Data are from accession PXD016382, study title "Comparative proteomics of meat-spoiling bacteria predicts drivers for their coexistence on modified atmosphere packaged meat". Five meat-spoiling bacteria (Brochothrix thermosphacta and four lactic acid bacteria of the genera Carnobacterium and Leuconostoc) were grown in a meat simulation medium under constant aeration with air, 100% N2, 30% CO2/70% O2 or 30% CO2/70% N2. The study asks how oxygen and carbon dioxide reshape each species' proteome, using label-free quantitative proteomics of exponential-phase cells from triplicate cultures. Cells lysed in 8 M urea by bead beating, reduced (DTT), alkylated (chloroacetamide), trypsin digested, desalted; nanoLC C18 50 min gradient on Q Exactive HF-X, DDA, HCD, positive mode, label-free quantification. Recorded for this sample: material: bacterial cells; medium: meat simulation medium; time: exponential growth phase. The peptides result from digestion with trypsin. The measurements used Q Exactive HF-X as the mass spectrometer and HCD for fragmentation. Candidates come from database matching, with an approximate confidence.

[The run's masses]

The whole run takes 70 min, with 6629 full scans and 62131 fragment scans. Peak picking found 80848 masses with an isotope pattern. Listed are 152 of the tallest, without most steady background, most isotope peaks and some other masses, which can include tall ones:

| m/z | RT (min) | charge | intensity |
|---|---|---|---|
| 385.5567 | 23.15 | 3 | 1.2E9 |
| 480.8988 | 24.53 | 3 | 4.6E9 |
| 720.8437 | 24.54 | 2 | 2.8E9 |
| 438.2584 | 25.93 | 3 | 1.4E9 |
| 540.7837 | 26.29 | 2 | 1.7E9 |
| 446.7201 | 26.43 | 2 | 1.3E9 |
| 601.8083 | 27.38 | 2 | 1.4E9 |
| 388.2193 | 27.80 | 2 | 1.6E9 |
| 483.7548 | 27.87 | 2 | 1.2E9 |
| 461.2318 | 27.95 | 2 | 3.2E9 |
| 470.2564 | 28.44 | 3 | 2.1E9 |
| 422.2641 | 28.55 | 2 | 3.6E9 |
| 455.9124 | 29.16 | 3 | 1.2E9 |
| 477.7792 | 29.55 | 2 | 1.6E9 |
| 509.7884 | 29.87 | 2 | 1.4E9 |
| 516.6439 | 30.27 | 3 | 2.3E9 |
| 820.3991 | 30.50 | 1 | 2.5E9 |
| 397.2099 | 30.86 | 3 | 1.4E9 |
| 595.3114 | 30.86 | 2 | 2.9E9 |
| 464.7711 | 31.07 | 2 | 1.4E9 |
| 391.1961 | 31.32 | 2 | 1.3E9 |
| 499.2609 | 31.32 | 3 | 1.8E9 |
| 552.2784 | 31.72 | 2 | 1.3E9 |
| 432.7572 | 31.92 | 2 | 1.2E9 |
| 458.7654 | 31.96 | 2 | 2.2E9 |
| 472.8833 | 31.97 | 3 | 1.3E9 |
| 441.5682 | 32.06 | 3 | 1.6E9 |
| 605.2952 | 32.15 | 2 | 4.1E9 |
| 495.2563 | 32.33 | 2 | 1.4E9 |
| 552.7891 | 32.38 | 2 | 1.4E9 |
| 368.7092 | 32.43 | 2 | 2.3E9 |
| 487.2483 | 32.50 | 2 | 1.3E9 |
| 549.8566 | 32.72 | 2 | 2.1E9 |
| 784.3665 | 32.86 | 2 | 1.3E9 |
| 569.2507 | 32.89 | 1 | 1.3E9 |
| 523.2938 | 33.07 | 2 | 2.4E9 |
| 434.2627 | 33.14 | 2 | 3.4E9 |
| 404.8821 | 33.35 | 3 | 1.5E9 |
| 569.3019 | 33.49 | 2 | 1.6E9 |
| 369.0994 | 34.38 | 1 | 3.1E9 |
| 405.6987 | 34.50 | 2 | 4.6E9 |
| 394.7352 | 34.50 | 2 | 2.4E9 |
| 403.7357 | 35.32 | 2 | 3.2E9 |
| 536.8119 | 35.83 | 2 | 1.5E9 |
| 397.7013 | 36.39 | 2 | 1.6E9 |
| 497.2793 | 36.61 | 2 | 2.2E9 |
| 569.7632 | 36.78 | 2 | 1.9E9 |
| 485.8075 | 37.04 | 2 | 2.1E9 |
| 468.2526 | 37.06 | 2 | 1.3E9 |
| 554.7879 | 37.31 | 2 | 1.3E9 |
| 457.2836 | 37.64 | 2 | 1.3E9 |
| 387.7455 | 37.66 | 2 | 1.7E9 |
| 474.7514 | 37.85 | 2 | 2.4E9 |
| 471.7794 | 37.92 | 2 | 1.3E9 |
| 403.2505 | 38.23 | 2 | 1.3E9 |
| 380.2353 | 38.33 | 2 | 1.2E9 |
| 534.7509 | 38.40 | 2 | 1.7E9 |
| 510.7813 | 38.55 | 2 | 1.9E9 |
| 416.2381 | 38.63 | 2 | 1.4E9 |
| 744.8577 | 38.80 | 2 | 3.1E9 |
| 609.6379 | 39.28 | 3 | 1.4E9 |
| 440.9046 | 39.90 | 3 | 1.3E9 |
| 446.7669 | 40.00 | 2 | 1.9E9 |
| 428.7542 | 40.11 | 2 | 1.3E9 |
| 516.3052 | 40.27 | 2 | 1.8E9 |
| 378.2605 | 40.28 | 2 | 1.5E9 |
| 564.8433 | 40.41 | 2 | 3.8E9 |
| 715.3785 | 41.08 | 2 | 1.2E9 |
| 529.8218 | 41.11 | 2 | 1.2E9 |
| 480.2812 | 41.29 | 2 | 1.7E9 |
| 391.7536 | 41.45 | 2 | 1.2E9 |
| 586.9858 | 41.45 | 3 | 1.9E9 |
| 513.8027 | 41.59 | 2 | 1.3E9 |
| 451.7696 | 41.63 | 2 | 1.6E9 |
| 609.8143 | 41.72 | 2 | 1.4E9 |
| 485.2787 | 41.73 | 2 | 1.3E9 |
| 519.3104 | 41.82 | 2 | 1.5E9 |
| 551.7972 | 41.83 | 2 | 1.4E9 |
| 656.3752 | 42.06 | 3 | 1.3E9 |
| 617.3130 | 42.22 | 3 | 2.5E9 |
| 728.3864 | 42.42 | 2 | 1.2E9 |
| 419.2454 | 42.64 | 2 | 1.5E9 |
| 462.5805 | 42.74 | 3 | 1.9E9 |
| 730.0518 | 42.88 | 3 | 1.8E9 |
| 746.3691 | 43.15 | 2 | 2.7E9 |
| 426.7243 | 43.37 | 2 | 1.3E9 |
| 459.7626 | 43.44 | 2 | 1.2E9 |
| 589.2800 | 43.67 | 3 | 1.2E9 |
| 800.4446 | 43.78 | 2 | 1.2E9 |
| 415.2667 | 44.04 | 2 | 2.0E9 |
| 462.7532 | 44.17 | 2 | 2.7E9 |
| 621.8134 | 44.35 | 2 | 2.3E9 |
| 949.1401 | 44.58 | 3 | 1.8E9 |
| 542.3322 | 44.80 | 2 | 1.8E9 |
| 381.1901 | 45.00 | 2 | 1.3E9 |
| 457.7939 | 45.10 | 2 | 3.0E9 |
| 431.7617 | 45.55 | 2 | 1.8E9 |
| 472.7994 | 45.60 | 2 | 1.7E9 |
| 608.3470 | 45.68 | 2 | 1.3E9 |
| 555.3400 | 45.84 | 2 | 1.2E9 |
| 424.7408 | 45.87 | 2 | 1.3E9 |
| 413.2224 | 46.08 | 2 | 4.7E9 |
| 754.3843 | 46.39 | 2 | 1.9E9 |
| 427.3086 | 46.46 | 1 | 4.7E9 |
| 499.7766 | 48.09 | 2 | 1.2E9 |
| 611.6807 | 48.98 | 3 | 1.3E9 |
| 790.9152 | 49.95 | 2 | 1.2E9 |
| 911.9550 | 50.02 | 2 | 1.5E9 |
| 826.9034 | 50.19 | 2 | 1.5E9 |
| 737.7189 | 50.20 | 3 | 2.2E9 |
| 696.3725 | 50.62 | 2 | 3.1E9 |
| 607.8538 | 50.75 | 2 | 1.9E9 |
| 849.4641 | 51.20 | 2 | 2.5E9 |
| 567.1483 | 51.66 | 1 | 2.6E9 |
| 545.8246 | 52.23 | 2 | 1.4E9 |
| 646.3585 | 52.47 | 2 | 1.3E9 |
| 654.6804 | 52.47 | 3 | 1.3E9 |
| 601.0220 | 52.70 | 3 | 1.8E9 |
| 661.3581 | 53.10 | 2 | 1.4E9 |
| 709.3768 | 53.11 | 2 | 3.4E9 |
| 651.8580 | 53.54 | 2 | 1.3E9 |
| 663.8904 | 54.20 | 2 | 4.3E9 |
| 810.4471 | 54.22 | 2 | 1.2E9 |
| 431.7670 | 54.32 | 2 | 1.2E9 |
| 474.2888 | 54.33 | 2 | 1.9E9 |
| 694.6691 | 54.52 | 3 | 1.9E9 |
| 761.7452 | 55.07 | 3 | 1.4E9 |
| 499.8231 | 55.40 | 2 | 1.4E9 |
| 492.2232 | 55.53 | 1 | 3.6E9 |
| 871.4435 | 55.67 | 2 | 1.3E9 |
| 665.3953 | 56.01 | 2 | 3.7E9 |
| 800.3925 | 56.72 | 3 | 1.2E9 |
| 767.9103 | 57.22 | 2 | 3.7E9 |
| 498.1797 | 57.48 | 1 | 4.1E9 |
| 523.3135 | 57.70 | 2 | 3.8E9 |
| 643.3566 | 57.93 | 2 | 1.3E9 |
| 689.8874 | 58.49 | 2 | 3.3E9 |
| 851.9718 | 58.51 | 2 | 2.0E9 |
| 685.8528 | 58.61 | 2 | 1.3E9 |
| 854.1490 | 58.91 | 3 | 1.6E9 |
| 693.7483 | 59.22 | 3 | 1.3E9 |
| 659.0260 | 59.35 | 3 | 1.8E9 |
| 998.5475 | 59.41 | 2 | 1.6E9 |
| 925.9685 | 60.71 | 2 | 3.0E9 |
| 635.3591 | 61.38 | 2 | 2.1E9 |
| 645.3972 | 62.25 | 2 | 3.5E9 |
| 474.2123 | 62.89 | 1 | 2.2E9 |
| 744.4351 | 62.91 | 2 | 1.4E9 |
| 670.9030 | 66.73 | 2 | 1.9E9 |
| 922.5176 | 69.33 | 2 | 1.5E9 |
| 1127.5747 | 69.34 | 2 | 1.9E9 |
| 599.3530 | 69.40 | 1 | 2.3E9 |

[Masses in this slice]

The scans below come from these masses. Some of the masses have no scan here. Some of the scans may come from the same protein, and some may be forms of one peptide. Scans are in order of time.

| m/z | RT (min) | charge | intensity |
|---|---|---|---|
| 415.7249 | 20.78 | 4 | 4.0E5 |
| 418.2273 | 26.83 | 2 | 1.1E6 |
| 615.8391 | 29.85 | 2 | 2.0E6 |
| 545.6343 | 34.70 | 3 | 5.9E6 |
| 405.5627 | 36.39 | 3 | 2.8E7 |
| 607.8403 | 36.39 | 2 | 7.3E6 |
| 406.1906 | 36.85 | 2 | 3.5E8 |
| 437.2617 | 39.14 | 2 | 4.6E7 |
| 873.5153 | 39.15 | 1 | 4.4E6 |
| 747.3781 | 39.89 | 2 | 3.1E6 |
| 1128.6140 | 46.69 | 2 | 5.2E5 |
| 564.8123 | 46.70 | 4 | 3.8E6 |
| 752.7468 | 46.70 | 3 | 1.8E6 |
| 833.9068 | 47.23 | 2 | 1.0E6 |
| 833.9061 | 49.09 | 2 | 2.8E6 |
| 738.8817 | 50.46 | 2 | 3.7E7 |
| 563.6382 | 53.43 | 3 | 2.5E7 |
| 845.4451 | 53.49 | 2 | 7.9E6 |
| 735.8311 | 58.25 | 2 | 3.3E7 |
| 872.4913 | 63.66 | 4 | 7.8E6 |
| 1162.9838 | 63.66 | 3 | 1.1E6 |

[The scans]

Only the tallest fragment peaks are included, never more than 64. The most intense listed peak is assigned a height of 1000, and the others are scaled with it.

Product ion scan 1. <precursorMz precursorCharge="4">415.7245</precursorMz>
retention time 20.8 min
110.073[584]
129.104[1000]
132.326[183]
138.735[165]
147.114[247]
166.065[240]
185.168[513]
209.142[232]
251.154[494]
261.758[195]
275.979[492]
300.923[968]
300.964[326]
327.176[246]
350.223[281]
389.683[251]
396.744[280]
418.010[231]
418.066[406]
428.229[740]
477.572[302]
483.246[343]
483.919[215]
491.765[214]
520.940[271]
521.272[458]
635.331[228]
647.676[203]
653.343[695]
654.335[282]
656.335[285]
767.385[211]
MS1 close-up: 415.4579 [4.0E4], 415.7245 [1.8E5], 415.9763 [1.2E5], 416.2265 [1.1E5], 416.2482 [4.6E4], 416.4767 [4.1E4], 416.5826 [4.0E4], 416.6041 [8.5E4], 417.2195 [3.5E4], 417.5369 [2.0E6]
Sequence: VIHVNDSKNPQGSHK (good)
Source protein: Probable endonuclease 4 (nfo, A0AAW9K0E1)
Annotated peaks: y(1) (147.114); y(4) (428.229); y(6) (653.343); y(6)^2 (327.176); y(7) (767.385); y(9)^2 (491.765); y(13)^3 (483.246); y(14)^3 (520.940); b(3) (350.223); y(1)-H2O (129.104); y(6)-H2O (635.331); a(2) (185.168); imm H (110.073); y(14)^3 isotope (521.272)

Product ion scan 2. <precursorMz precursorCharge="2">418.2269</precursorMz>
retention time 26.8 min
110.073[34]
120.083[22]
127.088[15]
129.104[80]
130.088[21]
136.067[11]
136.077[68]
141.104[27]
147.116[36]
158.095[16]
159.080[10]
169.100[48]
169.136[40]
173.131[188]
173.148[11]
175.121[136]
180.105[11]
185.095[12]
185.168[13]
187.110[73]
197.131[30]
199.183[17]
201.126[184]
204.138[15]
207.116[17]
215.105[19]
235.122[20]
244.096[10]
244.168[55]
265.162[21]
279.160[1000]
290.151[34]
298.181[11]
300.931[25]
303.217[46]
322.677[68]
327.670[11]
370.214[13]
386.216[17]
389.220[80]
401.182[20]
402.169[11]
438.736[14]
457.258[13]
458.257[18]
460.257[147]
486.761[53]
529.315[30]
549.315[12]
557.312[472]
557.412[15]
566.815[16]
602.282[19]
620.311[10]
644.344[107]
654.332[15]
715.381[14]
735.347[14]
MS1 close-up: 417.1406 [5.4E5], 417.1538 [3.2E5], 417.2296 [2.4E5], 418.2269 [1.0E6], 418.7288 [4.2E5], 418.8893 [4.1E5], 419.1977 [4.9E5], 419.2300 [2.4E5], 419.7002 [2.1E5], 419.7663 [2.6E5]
Sequence: none found

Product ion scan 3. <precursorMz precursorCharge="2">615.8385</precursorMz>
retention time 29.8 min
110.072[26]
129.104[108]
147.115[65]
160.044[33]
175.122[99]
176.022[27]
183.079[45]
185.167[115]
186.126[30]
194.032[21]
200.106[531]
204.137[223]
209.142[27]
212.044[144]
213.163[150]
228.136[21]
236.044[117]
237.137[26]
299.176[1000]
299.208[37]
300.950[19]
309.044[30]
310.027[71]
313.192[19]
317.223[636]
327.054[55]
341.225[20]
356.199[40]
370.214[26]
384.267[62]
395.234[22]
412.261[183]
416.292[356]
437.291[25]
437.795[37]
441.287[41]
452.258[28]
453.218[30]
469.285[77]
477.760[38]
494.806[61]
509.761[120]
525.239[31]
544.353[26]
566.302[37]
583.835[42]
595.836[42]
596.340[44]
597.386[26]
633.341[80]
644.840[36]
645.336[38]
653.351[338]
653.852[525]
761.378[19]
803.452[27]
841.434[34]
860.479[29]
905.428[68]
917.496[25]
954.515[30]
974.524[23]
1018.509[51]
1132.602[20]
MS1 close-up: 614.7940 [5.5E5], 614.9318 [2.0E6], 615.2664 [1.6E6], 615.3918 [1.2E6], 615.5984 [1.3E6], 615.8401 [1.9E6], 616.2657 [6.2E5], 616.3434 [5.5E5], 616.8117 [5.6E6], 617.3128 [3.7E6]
Sequence: VLIGSHVSM[Oxidation]SGK (fair); alternatively VLLGSHVSM[Oxidation]SGK (speculative)
Source protein: Probable endonuclease 4 (nfo, A0AAW9K0E1)
Annotated peaks, taking the likeliest candidate: y(1) (147.115); y(2) (204.137); y(5) (525.239); y(7) (761.378); y(9) (905.428); y(9)^2 (453.218); y(10) (1018.509); y(10)^2 (509.761); y(11)^2 (566.302); b(2) (213.163); y(1)-H2O (129.104); y(2)-H2O (186.126); y(10)-CH4SO (954.515); y(10)-CH4SO^2 (477.760); a(2) (185.167); p-CH4SO^2 (583.835); imm H (110.072)

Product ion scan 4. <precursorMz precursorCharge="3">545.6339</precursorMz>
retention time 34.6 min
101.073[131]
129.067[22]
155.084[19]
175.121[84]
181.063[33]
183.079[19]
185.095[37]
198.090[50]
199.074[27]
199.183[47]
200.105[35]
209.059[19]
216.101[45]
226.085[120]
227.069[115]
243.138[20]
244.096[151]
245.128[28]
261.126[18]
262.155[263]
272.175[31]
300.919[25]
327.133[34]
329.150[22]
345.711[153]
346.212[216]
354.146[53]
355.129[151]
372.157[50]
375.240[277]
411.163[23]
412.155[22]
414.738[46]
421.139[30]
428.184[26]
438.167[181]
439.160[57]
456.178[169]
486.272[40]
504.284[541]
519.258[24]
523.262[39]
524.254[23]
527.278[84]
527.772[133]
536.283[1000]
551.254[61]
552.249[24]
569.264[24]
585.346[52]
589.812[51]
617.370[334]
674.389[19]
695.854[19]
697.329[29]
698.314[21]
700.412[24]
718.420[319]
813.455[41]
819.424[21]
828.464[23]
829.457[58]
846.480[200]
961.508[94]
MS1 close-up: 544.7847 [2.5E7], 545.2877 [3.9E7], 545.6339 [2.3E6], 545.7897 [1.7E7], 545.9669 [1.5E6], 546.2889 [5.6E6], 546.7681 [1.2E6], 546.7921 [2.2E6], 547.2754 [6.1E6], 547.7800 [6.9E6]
Sequence: ILETPYVGEDKKDK (speculative)
Source protein: Probable endonuclease 4 (nfo, A0AAW9K0E1), if the peptide is right
Annotated peaks: y(7) (819.424); y(10)^2 (589.812); y(12)-H2O^2 (695.854); a(2) (199.183)

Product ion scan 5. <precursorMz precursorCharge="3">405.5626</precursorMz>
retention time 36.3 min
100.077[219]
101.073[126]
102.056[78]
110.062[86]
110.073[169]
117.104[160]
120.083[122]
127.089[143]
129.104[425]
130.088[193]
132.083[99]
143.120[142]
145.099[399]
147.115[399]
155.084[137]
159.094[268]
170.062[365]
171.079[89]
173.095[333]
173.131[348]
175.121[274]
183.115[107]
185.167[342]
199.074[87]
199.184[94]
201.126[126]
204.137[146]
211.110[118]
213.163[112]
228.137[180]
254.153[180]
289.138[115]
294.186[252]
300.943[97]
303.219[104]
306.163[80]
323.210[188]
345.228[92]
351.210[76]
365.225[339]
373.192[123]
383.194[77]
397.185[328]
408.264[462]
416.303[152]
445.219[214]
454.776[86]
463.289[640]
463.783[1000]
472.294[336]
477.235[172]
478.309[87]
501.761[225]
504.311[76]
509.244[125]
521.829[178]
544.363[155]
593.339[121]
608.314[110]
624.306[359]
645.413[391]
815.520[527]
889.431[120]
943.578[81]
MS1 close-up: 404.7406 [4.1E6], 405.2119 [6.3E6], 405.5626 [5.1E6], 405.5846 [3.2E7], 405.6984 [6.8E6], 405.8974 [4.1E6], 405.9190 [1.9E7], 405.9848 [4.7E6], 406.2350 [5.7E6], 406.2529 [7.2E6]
Sequence: VLIGSHVSMSGK (good); alternatively VLLGSHVSMSGK (speculative)
Source protein: Probable endonuclease 4 (nfo, A0AAW9K0E1)
Annotated peaks, taking the likeliest candidate: y(1) (147.115); y(2) (204.137); y(5) (509.244); y(6) (608.314); y(7)^2 (373.192); y(9) (889.431); y(9)^2 (445.219); y(10)^2 (501.761); b(2) (213.163); y(1)-H2O (129.104); y(1)-NH3 (130.088); a(2) (185.167); imm H (110.073)

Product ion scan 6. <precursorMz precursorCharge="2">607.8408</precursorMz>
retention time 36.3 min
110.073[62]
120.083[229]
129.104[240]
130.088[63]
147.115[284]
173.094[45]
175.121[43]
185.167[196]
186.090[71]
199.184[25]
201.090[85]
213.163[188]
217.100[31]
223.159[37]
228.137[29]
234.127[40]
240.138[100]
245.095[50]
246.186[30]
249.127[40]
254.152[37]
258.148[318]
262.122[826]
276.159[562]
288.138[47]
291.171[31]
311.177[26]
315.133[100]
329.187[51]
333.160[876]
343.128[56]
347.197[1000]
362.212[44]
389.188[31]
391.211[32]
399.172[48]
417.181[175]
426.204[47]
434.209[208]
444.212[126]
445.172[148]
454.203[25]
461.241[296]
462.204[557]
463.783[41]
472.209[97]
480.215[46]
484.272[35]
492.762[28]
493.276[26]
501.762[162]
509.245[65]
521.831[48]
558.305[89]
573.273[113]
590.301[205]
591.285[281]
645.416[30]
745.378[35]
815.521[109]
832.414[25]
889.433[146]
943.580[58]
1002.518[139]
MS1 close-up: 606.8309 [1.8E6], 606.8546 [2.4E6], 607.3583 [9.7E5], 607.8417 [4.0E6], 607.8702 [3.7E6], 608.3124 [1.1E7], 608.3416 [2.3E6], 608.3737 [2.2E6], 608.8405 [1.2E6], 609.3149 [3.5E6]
Same neutral mass as scan 5, at another charge and at about the same time. The peaks in common include that scan's b(2), y(1), y(5), y(9) and y(10)^2.
Sequence: VLIGSHVSMSGK (good); alternatively VLLGSHVSMSGK (speculative)
Source protein: Probable endonuclease 4 (nfo, A0AAW9K0E1)
Annotated peaks, taking the likeliest candidate: y(1) (147.115); y(3) (291.171); y(5) (509.245); y(7) (745.378); y(8) (832.414); y(9) (889.433); y(10) (1002.518); y(10)^2 (501.762); y(11)^2 (558.305); b(2) (213.163); y(1)-H2O (129.104); y(1)-NH3 (130.088); y(6)-H2O (590.301); y(6)-NH3 (591.285); y(10)-H2O^2 (492.762); a(2) (185.167); internal IGS-H2O (240.138); internal IGS (258.148); imm H (110.073)

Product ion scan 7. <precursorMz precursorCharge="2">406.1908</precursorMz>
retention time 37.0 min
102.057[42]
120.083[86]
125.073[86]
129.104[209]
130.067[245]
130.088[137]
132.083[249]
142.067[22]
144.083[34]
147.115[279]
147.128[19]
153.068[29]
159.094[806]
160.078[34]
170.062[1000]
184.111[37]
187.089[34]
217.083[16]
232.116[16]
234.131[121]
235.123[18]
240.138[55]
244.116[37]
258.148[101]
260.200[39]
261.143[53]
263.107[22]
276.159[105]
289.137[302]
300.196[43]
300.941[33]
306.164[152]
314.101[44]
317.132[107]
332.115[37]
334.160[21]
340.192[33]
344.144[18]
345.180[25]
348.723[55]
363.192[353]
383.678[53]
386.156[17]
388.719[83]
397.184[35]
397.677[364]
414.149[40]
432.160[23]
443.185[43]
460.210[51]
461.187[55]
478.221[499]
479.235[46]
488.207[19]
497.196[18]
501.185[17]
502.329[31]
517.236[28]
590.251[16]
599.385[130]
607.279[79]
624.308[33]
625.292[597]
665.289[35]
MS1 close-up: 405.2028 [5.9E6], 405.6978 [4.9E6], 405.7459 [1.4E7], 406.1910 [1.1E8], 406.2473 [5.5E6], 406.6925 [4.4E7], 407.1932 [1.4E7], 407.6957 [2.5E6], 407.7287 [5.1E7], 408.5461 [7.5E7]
Sequence: no confident match

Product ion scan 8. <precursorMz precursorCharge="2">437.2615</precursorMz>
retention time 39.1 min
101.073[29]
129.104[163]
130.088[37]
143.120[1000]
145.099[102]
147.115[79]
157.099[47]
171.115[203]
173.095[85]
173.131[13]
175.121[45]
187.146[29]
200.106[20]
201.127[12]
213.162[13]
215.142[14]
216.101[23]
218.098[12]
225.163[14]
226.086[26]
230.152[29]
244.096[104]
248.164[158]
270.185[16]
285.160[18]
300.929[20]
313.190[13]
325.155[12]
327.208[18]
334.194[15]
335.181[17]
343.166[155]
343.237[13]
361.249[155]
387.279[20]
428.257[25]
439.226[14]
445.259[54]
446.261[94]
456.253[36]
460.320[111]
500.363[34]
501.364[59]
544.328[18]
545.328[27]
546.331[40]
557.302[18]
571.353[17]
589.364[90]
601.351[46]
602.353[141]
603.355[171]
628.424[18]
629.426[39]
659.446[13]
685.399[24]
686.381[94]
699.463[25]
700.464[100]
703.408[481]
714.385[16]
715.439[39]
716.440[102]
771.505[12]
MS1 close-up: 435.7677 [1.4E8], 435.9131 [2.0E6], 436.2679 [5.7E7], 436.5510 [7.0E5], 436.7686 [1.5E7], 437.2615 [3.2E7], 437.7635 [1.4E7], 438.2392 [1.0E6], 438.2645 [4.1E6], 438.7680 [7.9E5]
Sequence: GLNEVLTK (firm)
Source protein: Probable endonuclease 4 (nfo, A0AAW9K0E1)
Annotated peaks: y(1) (147.115); y(2) (248.164); y(3) (361.249); y(4) (460.320); y(5) (589.364); y(6) (703.408); b(2) (171.115); b(3) (285.160); y(1)-H2O (129.104); y(1)-NH3 (130.088); y(2)-H2O (230.152); y(3)-H2O (343.237); y(5)-H2O (571.353); y(6)-H2O (685.399); y(6)-NH3 (686.381); a(2) (143.120); p-H2O^2 (428.257); internal LT-CO (187.146); internal VL (213.162); internal LT (215.142); internal NE-CO (216.101); internal NE-H2O (226.086); internal NE (244.096); internal NEV-H2O (325.155); internal NEV (343.166); internal LNEV (456.253)
Probable second peptide in the scan: GVLGVGVNR, 2+, precursor 435.77. Ions: b(2) (157.099); y(1) (175.121); b(3) (270.185); b(4) (327.208); y(4) (445.259); y(5) (544.328); y(6) (601.351)

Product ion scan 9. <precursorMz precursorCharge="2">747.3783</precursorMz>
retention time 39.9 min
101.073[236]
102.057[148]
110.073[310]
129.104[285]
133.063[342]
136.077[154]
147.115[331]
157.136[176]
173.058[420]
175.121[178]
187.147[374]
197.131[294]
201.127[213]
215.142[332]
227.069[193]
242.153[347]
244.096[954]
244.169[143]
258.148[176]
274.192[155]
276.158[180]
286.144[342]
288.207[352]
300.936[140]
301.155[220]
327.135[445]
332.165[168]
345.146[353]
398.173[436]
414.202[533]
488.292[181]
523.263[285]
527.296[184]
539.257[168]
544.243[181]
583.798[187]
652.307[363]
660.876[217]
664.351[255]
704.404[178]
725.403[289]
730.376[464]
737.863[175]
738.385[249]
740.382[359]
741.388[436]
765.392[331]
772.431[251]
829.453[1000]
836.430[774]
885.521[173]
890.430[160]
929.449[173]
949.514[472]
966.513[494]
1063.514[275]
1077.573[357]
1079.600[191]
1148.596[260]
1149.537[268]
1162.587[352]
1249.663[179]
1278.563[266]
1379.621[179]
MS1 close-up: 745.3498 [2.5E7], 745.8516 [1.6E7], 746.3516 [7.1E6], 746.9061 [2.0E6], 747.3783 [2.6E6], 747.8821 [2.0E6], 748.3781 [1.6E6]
Sequence: DQTAQIALETM[Oxidation]AGK with an M+1 precursor (firm)
Source protein: Probable endonuclease 4 (nfo, A0AAW9K0E1)
Annotated peaks: y(1) (147.115); y(5) (523.263); y(6) (652.307); y(7) (765.392); y(8) (836.430); y(9) (949.514); y(10) (1077.573); y(12) (1249.663); b(2) (244.096); b(3) (345.146); b(5) (544.243); y(1)-H2O (129.104); y(3)-NH3 (258.148); y(8)-CH4SO (772.431); y(9)-CH4SO (885.521); b(2)-NH3 (227.069); b(3)-H2O (327.135); b(4)-H2O (398.173); internal QTA (301.155); imm Q (101.073); imm E (102.057)

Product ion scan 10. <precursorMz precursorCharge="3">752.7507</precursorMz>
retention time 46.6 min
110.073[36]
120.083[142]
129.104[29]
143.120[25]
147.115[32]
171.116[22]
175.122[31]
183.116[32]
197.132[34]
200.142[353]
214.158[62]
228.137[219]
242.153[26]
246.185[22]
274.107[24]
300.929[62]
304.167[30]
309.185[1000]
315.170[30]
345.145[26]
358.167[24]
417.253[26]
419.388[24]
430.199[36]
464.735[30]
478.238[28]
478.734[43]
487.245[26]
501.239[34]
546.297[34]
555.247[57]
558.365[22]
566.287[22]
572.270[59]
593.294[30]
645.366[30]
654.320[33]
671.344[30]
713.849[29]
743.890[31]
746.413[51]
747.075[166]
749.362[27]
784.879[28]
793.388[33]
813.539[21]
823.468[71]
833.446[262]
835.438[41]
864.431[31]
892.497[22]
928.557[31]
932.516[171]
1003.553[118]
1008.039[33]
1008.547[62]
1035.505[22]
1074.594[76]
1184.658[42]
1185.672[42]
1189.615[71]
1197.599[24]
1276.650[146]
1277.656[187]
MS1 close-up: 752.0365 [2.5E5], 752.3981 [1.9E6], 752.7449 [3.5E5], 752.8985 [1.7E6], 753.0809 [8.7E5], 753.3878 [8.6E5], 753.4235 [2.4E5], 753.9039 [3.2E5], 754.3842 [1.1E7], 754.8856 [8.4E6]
Sequence: QITMHPGAHVGAGADAAIAQIVK (good)
Source protein: Probable endonuclease 4 (nfo, A0AAW9K0E1)
Annotated peaks: y(1) (147.115); y(2) (246.185); y(5) (558.365); y(8) (813.539); y(9) (928.557); y(13) (1184.658); y(16)^2 (746.413); y(18)^2 (823.468); y(21)^2 (1008.039); b(2) (242.153); b(9)^2 (487.245); b(17)^2 (793.388); y(1)-H2O (129.104); b(5)-H2O (593.294); b(9)-H2O^2 (478.238); b(9)-NH3^2 (478.734); b(15)-NH3^2 (713.849); b(16)-NH3^2 (749.362); b(17)-NH3^2 (784.879); a(2) (214.158); p-NH3^3 (747.075); imm H (110.073); y(21)^2 isotope (1008.547)
Probable second peptide in the scan: NLSDAAVSTVEIER, 2+, precursor 752.40. Ions: y(1) (175.122); b(2) (228.137); y(2) (304.167); b(3) (315.170); y(3) (417.253); b(4) (430.199); b(5) (501.239); y(4) (546.297); b(6) (572.270); y(5) (645.366); b(7) (671.344); y(7) (833.446); y(8) (932.516); y(9) (1003.553); y(10) (1074.594); y(11) (1189.615); y(12) (1276.650)

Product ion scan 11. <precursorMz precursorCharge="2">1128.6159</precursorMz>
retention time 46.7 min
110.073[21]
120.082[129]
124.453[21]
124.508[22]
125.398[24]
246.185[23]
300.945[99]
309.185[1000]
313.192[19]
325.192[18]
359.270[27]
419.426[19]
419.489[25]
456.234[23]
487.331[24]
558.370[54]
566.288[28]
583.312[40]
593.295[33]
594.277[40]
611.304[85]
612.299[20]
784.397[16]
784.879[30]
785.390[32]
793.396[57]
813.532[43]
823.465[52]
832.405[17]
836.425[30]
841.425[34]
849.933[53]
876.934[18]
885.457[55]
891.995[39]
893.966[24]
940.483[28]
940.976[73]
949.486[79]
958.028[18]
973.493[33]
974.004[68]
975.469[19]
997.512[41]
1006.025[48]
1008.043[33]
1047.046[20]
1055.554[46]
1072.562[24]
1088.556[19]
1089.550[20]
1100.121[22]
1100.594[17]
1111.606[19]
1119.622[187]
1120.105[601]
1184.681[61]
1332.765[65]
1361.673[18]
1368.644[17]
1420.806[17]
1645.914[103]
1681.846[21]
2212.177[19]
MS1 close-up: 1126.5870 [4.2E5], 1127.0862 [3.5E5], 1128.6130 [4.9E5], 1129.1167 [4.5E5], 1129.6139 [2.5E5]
Same neutral mass as scan 10, at another charge and at about the same time. Shared peaks include scan 10's b(17)^2, y(2), y(5), y(8), y(13), y(18)^2 and y(21)^2.
Sequence: QITMHPGAHVGAGADAAIAQIVK (firm)
Source protein: Probable endonuclease 4 (nfo, A0AAW9K0E1)
Annotated peaks: y(2) (246.185); y(3) (359.270); y(4) (487.331); y(5) (558.370); y(8) (813.532); y(13) (1184.681); y(15) (1420.806); y(18) (1645.914); y(18)^2 (823.465); y(19)^2 (891.995); y(21)^2 (1008.043); b(5) (611.304); b(8) (836.425); b(17)^2 (793.396); b(18)^2 (849.933); b(19)^2 (885.457); b(20)^2 (949.486); b(21)^2 (1006.025); b(22)^2 (1055.554); b(3)-H2O (325.192); b(4)-H2O (456.234); b(5)-H2O (593.295); b(5)-NH3 (594.277); b(17)-NH3^2 (784.879); b(18)-NH3 (1681.846); b(18)-NH3^2 (841.425); b(19)-NH3^2 (876.934); b(20)-H2O^2 (940.483); b(20)-NH3^2 (940.976); b(21)-NH3^2 (997.512); b(22)-NH3^2 (1047.046); a(5) (583.312); p-NH3^2 (1120.105); internal IAQ (313.192); imm H (110.073)

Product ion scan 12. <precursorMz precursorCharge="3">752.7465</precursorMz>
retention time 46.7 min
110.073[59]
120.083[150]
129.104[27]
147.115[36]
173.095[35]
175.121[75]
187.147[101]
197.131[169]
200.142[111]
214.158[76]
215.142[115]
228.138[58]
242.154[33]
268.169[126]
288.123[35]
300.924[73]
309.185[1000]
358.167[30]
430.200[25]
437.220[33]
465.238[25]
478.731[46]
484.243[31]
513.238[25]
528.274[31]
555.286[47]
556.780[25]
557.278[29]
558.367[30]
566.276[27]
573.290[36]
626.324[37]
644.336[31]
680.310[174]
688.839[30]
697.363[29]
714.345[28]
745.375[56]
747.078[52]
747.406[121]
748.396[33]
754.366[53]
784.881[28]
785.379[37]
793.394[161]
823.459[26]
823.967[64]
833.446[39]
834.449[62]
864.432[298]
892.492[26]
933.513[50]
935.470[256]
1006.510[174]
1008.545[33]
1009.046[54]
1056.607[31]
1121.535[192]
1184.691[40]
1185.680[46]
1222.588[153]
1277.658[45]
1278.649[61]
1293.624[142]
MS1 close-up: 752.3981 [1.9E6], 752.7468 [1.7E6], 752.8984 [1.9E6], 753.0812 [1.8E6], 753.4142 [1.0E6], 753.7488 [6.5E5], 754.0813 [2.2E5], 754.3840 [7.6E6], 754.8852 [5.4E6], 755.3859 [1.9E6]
The same neutral mass as scan 11, at another charge and at about the same time. Shared peaks include that scan's b(17)^2, y(5), y(13) and y(18)^2.
Sequence: QITMHPGAHVGAGADAAIAQIVK (good)
Source protein: Probable endonuclease 4 (nfo, A0AAW9K0E1)
Annotated peaks: y(1) (147.115); y(5) (558.367); y(11) (1056.607); y(13) (1184.691); y(18)^2 (823.459); b(2) (242.154); b(17)^2 (793.394); y(1)-H2O (129.104); b(9)-NH3^2 (478.731); b(10)-NH3^2 (528.274); b(11)-NH3^2 (556.780); b(17)-NH3^2 (784.881); a(2) (214.158); p-NH3^3 (747.078); imm H (110.073); b(11)-NH3^2 isotope (557.278); b(17)-NH3^2 isotope (785.379)

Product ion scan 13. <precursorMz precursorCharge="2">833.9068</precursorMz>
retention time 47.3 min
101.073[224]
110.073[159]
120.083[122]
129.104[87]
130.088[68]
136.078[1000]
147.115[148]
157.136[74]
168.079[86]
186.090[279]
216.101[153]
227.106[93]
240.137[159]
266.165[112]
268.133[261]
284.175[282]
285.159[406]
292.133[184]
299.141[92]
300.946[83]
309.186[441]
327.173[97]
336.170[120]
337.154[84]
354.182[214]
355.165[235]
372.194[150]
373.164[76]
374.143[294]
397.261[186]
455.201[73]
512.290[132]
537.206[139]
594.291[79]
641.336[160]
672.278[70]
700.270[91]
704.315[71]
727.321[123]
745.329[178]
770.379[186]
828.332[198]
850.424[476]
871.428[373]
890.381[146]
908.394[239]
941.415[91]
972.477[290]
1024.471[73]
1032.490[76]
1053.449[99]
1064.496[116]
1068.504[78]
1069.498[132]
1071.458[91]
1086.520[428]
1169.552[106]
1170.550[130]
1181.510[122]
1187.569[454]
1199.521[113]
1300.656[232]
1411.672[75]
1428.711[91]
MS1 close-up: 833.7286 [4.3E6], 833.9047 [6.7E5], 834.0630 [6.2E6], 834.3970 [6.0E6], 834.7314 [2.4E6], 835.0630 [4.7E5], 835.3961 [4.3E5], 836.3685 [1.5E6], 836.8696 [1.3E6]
Sequence: AIEEM[Oxidation]NIPAGEAFMK (tentative)
Source protein: Probable endonuclease 4 (nfo, A0AAW9K0E1), if the peptide is right
Annotated peaks: y(1) (147.115); y(8) (850.424); y(1)-H2O (129.104); y(1)-NH3 (130.088); b(10)-H2O (1024.471); a(2) (157.136); imm F (120.083)

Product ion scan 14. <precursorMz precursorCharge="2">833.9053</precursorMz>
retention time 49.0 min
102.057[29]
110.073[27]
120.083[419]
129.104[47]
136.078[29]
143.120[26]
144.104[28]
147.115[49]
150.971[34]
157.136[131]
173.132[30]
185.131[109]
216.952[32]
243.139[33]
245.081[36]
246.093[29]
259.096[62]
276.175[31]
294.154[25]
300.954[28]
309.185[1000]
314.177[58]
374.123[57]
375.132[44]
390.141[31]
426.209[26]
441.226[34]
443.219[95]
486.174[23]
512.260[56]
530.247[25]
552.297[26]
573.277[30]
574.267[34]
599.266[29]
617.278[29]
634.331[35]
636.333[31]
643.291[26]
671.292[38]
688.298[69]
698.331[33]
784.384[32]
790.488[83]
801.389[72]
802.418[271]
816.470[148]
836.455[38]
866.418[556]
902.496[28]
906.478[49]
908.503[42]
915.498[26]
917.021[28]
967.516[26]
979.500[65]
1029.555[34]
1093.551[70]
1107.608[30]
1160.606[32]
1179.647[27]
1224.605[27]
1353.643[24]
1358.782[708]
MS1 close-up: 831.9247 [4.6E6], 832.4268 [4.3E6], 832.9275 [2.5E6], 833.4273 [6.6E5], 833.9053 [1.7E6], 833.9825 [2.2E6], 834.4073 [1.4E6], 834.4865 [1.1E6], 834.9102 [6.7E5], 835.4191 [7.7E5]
Sequence: AIEEMNIPAGEAFM[Oxidation]K (firm)
Source protein: Probable endonuclease 4 (nfo, A0AAW9K0E1)
Annotated peaks: y(1) (147.115); y(2) (294.154); y(3) (441.226); y(4) (512.260); y(6) (698.331); y(8) (866.418); y(9) (979.500); y(10) (1093.551); y(11) (1224.605); y(12) (1353.643); b(2) (185.131); b(3) (314.177); b(4) (443.219); b(5) (574.267); b(6) (688.298); b(7) (801.389); y(1)-H2O (129.104); y(6)-CH4SO (634.331); y(8)-CH4SO (802.418); y(10)-CH4SO (1029.555); b(6)-NH3 (671.292); a(2) (157.136); internal EEM (390.141); internal PAGEAF (573.277); imm E (102.057); imm F (120.083)

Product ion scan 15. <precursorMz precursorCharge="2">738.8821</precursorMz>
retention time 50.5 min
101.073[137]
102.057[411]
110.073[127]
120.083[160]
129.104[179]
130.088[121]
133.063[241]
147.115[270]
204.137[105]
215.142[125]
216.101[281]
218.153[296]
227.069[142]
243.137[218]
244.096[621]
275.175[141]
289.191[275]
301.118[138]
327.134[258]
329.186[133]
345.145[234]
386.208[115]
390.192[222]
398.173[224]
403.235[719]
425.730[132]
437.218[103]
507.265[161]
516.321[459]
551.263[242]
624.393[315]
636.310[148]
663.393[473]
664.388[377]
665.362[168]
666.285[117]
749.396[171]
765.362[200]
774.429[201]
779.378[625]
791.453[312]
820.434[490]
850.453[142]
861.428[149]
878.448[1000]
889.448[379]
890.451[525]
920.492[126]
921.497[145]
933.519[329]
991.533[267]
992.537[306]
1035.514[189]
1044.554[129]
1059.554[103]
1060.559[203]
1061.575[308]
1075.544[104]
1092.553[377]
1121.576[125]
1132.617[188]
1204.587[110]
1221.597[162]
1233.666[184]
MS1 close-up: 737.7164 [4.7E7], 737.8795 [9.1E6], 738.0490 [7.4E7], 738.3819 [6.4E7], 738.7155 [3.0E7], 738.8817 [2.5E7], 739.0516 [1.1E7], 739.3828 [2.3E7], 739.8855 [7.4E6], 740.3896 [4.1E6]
Sequence: DQTAQIALETMAGK (firm)
Source protein: Probable endonuclease 4 (nfo, A0AAW9K0E1)
Annotated peaks: y(1) (147.115); y(2) (204.137); y(3) (275.175); y(5) (507.265); y(6) (636.310); y(7) (749.396); y(8) (820.434); y(9) (933.519); y(10) (1061.575); y(11) (1132.617); y(12) (1233.666); b(2) (244.096); b(3) (345.145); y(1)-H2O (129.104); y(1)-NH3 (130.088); y(10)-NH3 (1044.554); b(2)-NH3 (227.069); b(3)-H2O (327.134); b(4)-H2O (398.173); a(2) (216.101); imm Q (101.073); imm E (102.057)
Probable second peptide in the scan: LGEHNIDVLEGNEQFINAAK, 3+, precursor 737.72. Ions: y(2) (218.153); y(3) (289.191); y(4) (403.235); b(4) (437.218); y(5) (516.321); b(5) (551.263); y(6) (663.393); b(7) (779.378); y(7) (791.453); b(8) (878.448); y(8) (920.492); b(9) (991.533)

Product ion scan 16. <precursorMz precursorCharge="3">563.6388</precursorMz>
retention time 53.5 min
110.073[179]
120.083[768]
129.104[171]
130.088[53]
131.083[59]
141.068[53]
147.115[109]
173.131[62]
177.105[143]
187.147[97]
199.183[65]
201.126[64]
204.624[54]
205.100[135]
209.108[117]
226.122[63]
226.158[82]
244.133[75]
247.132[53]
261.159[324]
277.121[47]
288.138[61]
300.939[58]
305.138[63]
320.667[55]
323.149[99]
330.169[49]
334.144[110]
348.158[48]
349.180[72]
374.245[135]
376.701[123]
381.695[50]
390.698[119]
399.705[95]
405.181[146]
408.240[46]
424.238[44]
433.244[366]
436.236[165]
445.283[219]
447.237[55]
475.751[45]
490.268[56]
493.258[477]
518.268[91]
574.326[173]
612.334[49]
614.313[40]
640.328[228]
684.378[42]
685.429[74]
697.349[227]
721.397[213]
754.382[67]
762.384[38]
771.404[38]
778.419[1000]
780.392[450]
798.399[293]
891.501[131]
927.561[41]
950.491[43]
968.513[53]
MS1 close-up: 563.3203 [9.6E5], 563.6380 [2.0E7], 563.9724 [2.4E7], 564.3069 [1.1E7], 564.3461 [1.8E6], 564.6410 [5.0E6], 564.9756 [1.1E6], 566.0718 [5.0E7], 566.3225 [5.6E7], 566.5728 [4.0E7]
Sequence: HANIGFGTIGFEALNK (firm)
Source protein: Probable endonuclease 4 (nfo, A0AAW9K0E1)
Annotated peaks: y(1) (147.115); y(2) (261.159); y(2)^2 (131.083); y(3) (374.245); y(4) (445.283); y(5) (574.326); y(6) (721.397); y(7) (778.419); y(8) (891.501); b(2) (209.108); b(3) (323.149); b(4) (436.236); b(5) (493.258); b(5)^2 (247.132); b(6) (640.328); b(6)^2 (320.667); b(7) (697.349); b(7)^2 (349.180); b(8) (798.399); b(8)^2 (399.705); b(10) (968.513); y(1)-H2O (129.104); y(1)-NH3 (130.088); y(2)-NH3 (244.133); b(3)-H2O (305.138); b(8)-H2O (780.392); b(8)-H2O^2 (390.698); b(9)-H2O^2 (447.237); b(10)-H2O (950.491); b(10)-H2O^2 (475.751); a(4) (408.240); a(6) (612.334); internal GF-CO (177.105); internal GF (205.100); internal FE (277.121); internal GFE (334.144); internal FEA (348.158); internal GFEA (405.181); imm H (110.073); imm F (120.083)

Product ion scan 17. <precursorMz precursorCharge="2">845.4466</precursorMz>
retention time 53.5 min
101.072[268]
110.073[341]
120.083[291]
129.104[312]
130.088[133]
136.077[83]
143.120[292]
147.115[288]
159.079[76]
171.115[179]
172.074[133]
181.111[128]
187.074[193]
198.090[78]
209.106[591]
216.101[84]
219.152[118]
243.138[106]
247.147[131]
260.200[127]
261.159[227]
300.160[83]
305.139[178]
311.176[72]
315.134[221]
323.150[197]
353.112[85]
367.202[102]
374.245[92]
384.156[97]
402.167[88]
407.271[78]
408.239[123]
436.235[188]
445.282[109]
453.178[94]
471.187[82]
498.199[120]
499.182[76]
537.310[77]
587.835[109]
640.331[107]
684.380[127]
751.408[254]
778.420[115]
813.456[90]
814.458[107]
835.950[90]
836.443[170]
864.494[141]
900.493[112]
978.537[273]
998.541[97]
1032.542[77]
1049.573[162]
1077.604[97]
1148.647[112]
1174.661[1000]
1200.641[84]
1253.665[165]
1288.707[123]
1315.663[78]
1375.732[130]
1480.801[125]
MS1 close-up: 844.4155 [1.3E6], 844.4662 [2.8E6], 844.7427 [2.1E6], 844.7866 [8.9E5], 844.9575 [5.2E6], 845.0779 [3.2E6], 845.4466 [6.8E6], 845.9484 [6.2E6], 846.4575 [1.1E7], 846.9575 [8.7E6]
Sequence: HANIGFGTIGFEALNK with an M+1 precursor (good)
Source protein: Probable endonuclease 4 (nfo, A0AAW9K0E1)
Annotated peaks: y(1) (147.115); y(2) (261.159); y(3) (374.245); y(4) (445.282); y(7) (778.420); y(10) (1049.573); y(12) (1253.665); y(14) (1480.801); b(2) (209.106); b(3) (323.150); b(4) (436.235); b(6) (640.331); b(13) (1315.663); y(1)-H2O (129.104); y(1)-NH3 (130.088); y(10)-NH3 (1032.542); b(3)-H2O (305.139); a(2) (181.111); a(4) (408.239); p-H2O^2 (835.950); p-NH3^2 (836.443); imm H (110.073); imm F (120.083)

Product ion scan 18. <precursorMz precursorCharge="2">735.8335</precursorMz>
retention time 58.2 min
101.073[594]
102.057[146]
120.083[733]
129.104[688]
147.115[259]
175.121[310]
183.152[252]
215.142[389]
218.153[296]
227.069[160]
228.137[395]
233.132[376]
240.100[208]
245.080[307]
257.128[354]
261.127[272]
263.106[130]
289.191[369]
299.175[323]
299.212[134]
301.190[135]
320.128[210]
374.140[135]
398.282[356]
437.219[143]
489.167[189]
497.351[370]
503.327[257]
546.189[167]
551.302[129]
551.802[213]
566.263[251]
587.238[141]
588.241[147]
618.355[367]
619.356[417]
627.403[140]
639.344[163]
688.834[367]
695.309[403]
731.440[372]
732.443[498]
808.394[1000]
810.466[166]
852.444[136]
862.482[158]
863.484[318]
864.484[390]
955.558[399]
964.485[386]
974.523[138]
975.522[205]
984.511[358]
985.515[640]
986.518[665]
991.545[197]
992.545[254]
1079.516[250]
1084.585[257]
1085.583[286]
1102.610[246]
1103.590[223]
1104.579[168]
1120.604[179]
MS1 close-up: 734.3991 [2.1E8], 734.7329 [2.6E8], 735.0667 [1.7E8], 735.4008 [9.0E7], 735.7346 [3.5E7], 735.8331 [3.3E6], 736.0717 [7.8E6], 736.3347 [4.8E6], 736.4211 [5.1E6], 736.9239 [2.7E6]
Sequence: EDFDGVLEEFDR (firm)
Source protein: Probable endonuclease 4 (nfo, A0AAW9K0E1)
Annotated peaks: y(1) (175.121); y(3) (437.219); y(4) (566.263); y(5) (695.309); y(6) (808.394); y(8) (964.485); y(9) (1079.516); b(2) (245.080); b(2)-H2O (227.069); b(3)-H2O (374.140); b(4)-H2O (489.167); b(5)-H2O (546.189); a(1) (102.057); internal FDG (320.128); imm F (120.083)
Probable second peptide in the scan: KVAVVEENDVQQMIDTLAAK, 3+, precursor 734.40. Ions: y(1) (147.115); y(2) (218.153); y(3) (289.191); b(3) (299.212); b(4) (398.282); b(5) (497.351); y(5) (503.327); y(6) (618.355); y(7) (731.440); y(8) (862.482); b(9) (984.511)

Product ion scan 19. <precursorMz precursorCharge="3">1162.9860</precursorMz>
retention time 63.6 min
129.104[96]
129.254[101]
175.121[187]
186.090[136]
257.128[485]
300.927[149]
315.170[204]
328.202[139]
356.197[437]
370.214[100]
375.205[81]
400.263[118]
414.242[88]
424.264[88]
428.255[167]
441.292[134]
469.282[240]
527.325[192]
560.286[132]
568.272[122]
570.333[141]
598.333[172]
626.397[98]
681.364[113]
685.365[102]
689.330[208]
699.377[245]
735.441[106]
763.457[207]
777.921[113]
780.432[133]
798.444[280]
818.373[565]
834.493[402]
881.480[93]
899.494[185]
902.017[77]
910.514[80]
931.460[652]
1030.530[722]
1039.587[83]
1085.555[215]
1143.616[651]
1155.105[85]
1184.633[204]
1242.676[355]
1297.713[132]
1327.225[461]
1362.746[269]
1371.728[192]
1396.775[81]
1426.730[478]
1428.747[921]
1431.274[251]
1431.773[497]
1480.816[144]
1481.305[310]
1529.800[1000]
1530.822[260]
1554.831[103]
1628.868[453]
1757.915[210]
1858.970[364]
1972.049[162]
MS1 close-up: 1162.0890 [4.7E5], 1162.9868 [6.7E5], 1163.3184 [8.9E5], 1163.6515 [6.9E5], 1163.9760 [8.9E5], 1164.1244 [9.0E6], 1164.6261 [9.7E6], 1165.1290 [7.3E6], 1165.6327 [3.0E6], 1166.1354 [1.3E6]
Sequence: LSNIVVHAPYIINLGNTIKPENFGFATQFLR (good)
Source protein: Probable endonuclease 4 (nfo, A0AAW9K0E1)
Annotated peaks: y(1) (175.121); y(12) (1426.730); y(13) (1554.831); y(13)^2 (777.921); y(23)^2 (1327.225); y(24)^2 (1362.746); y(25)^2 (1431.274); y(26)^2 (1480.816); b(3) (315.170); b(4) (428.255); b(5) (527.325); b(6) (626.397); b(7) (763.457); b(8) (834.493); b(17)^2 (910.514); a(4) (400.263); internal SNIV (414.242); y(25)^2 isotope (1431.773); y(26)^2 isotope (1481.305)

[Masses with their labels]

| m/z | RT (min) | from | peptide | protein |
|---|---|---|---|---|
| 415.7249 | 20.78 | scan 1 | VIHVNDSKNPQGSHK | nfo |
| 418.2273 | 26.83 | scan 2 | not assigned | - |
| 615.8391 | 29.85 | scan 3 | VLIGSHVSM[Oxidation]SGK (I or L uncertain) | nfo |
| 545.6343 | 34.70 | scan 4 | ILETPYVGEDKKDK (only a guess) | nfo, if the peptide is right |
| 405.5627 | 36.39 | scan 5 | VLIGSHVSMSGK | nfo |
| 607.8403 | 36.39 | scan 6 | VLIGSHVSMSGK | nfo |
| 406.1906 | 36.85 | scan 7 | not assigned | - |
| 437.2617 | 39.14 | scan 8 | GLNEVLTK | nfo |
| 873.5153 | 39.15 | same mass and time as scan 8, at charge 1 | GLNEVLTK | nfo |
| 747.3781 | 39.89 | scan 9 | DQTAQIALETM[Oxidation]AGK with an M+1 precursor | nfo |
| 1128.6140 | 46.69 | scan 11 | QITMHPGAHVGAGADAAIAQIVK | nfo |
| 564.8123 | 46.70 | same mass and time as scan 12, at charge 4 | QITMHPGAHVGAGADAAIAQIVK | nfo |
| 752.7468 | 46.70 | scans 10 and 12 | QITMHPGAHVGAGADAAIAQIVK | nfo |
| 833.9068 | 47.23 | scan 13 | AIEEM[Oxidation]NIPAGEAFMK (uncertain) | nfo, if the peptide is right |
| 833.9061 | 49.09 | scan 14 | AIEEMNIPAGEAFM[Oxidation]K | nfo |
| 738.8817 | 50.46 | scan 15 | DQTAQIALETMAGK | nfo |
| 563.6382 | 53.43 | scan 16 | HANIGFGTIGFEALNK | nfo |
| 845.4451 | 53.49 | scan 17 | HANIGFGTIGFEALNK with an M+1 precursor | nfo |
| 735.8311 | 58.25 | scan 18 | EDFDGVLEEFDR | nfo |
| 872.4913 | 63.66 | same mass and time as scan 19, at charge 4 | LSNIVVHAPYIINLGNTIKPENFGFATQFLR | nfo |
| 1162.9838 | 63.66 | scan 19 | LSNIVVHAPYIINLGNTIKPENFGFATQFLR | nfo |

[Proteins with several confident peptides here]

- Scans 1, 3, 5, 6, 8, 9, 10, 11, 12, 14, 15, 16, 17, 18 and 19: 9 peptides of Probable endonuclease 4 (nfo, A0AAW9K0E1). These scans cover residues 2-13, 45-59, 63-93, 106-150, 192-203, 212-226 and 229-244 of its 301 residues. Scans 4 and 13 may belong here too.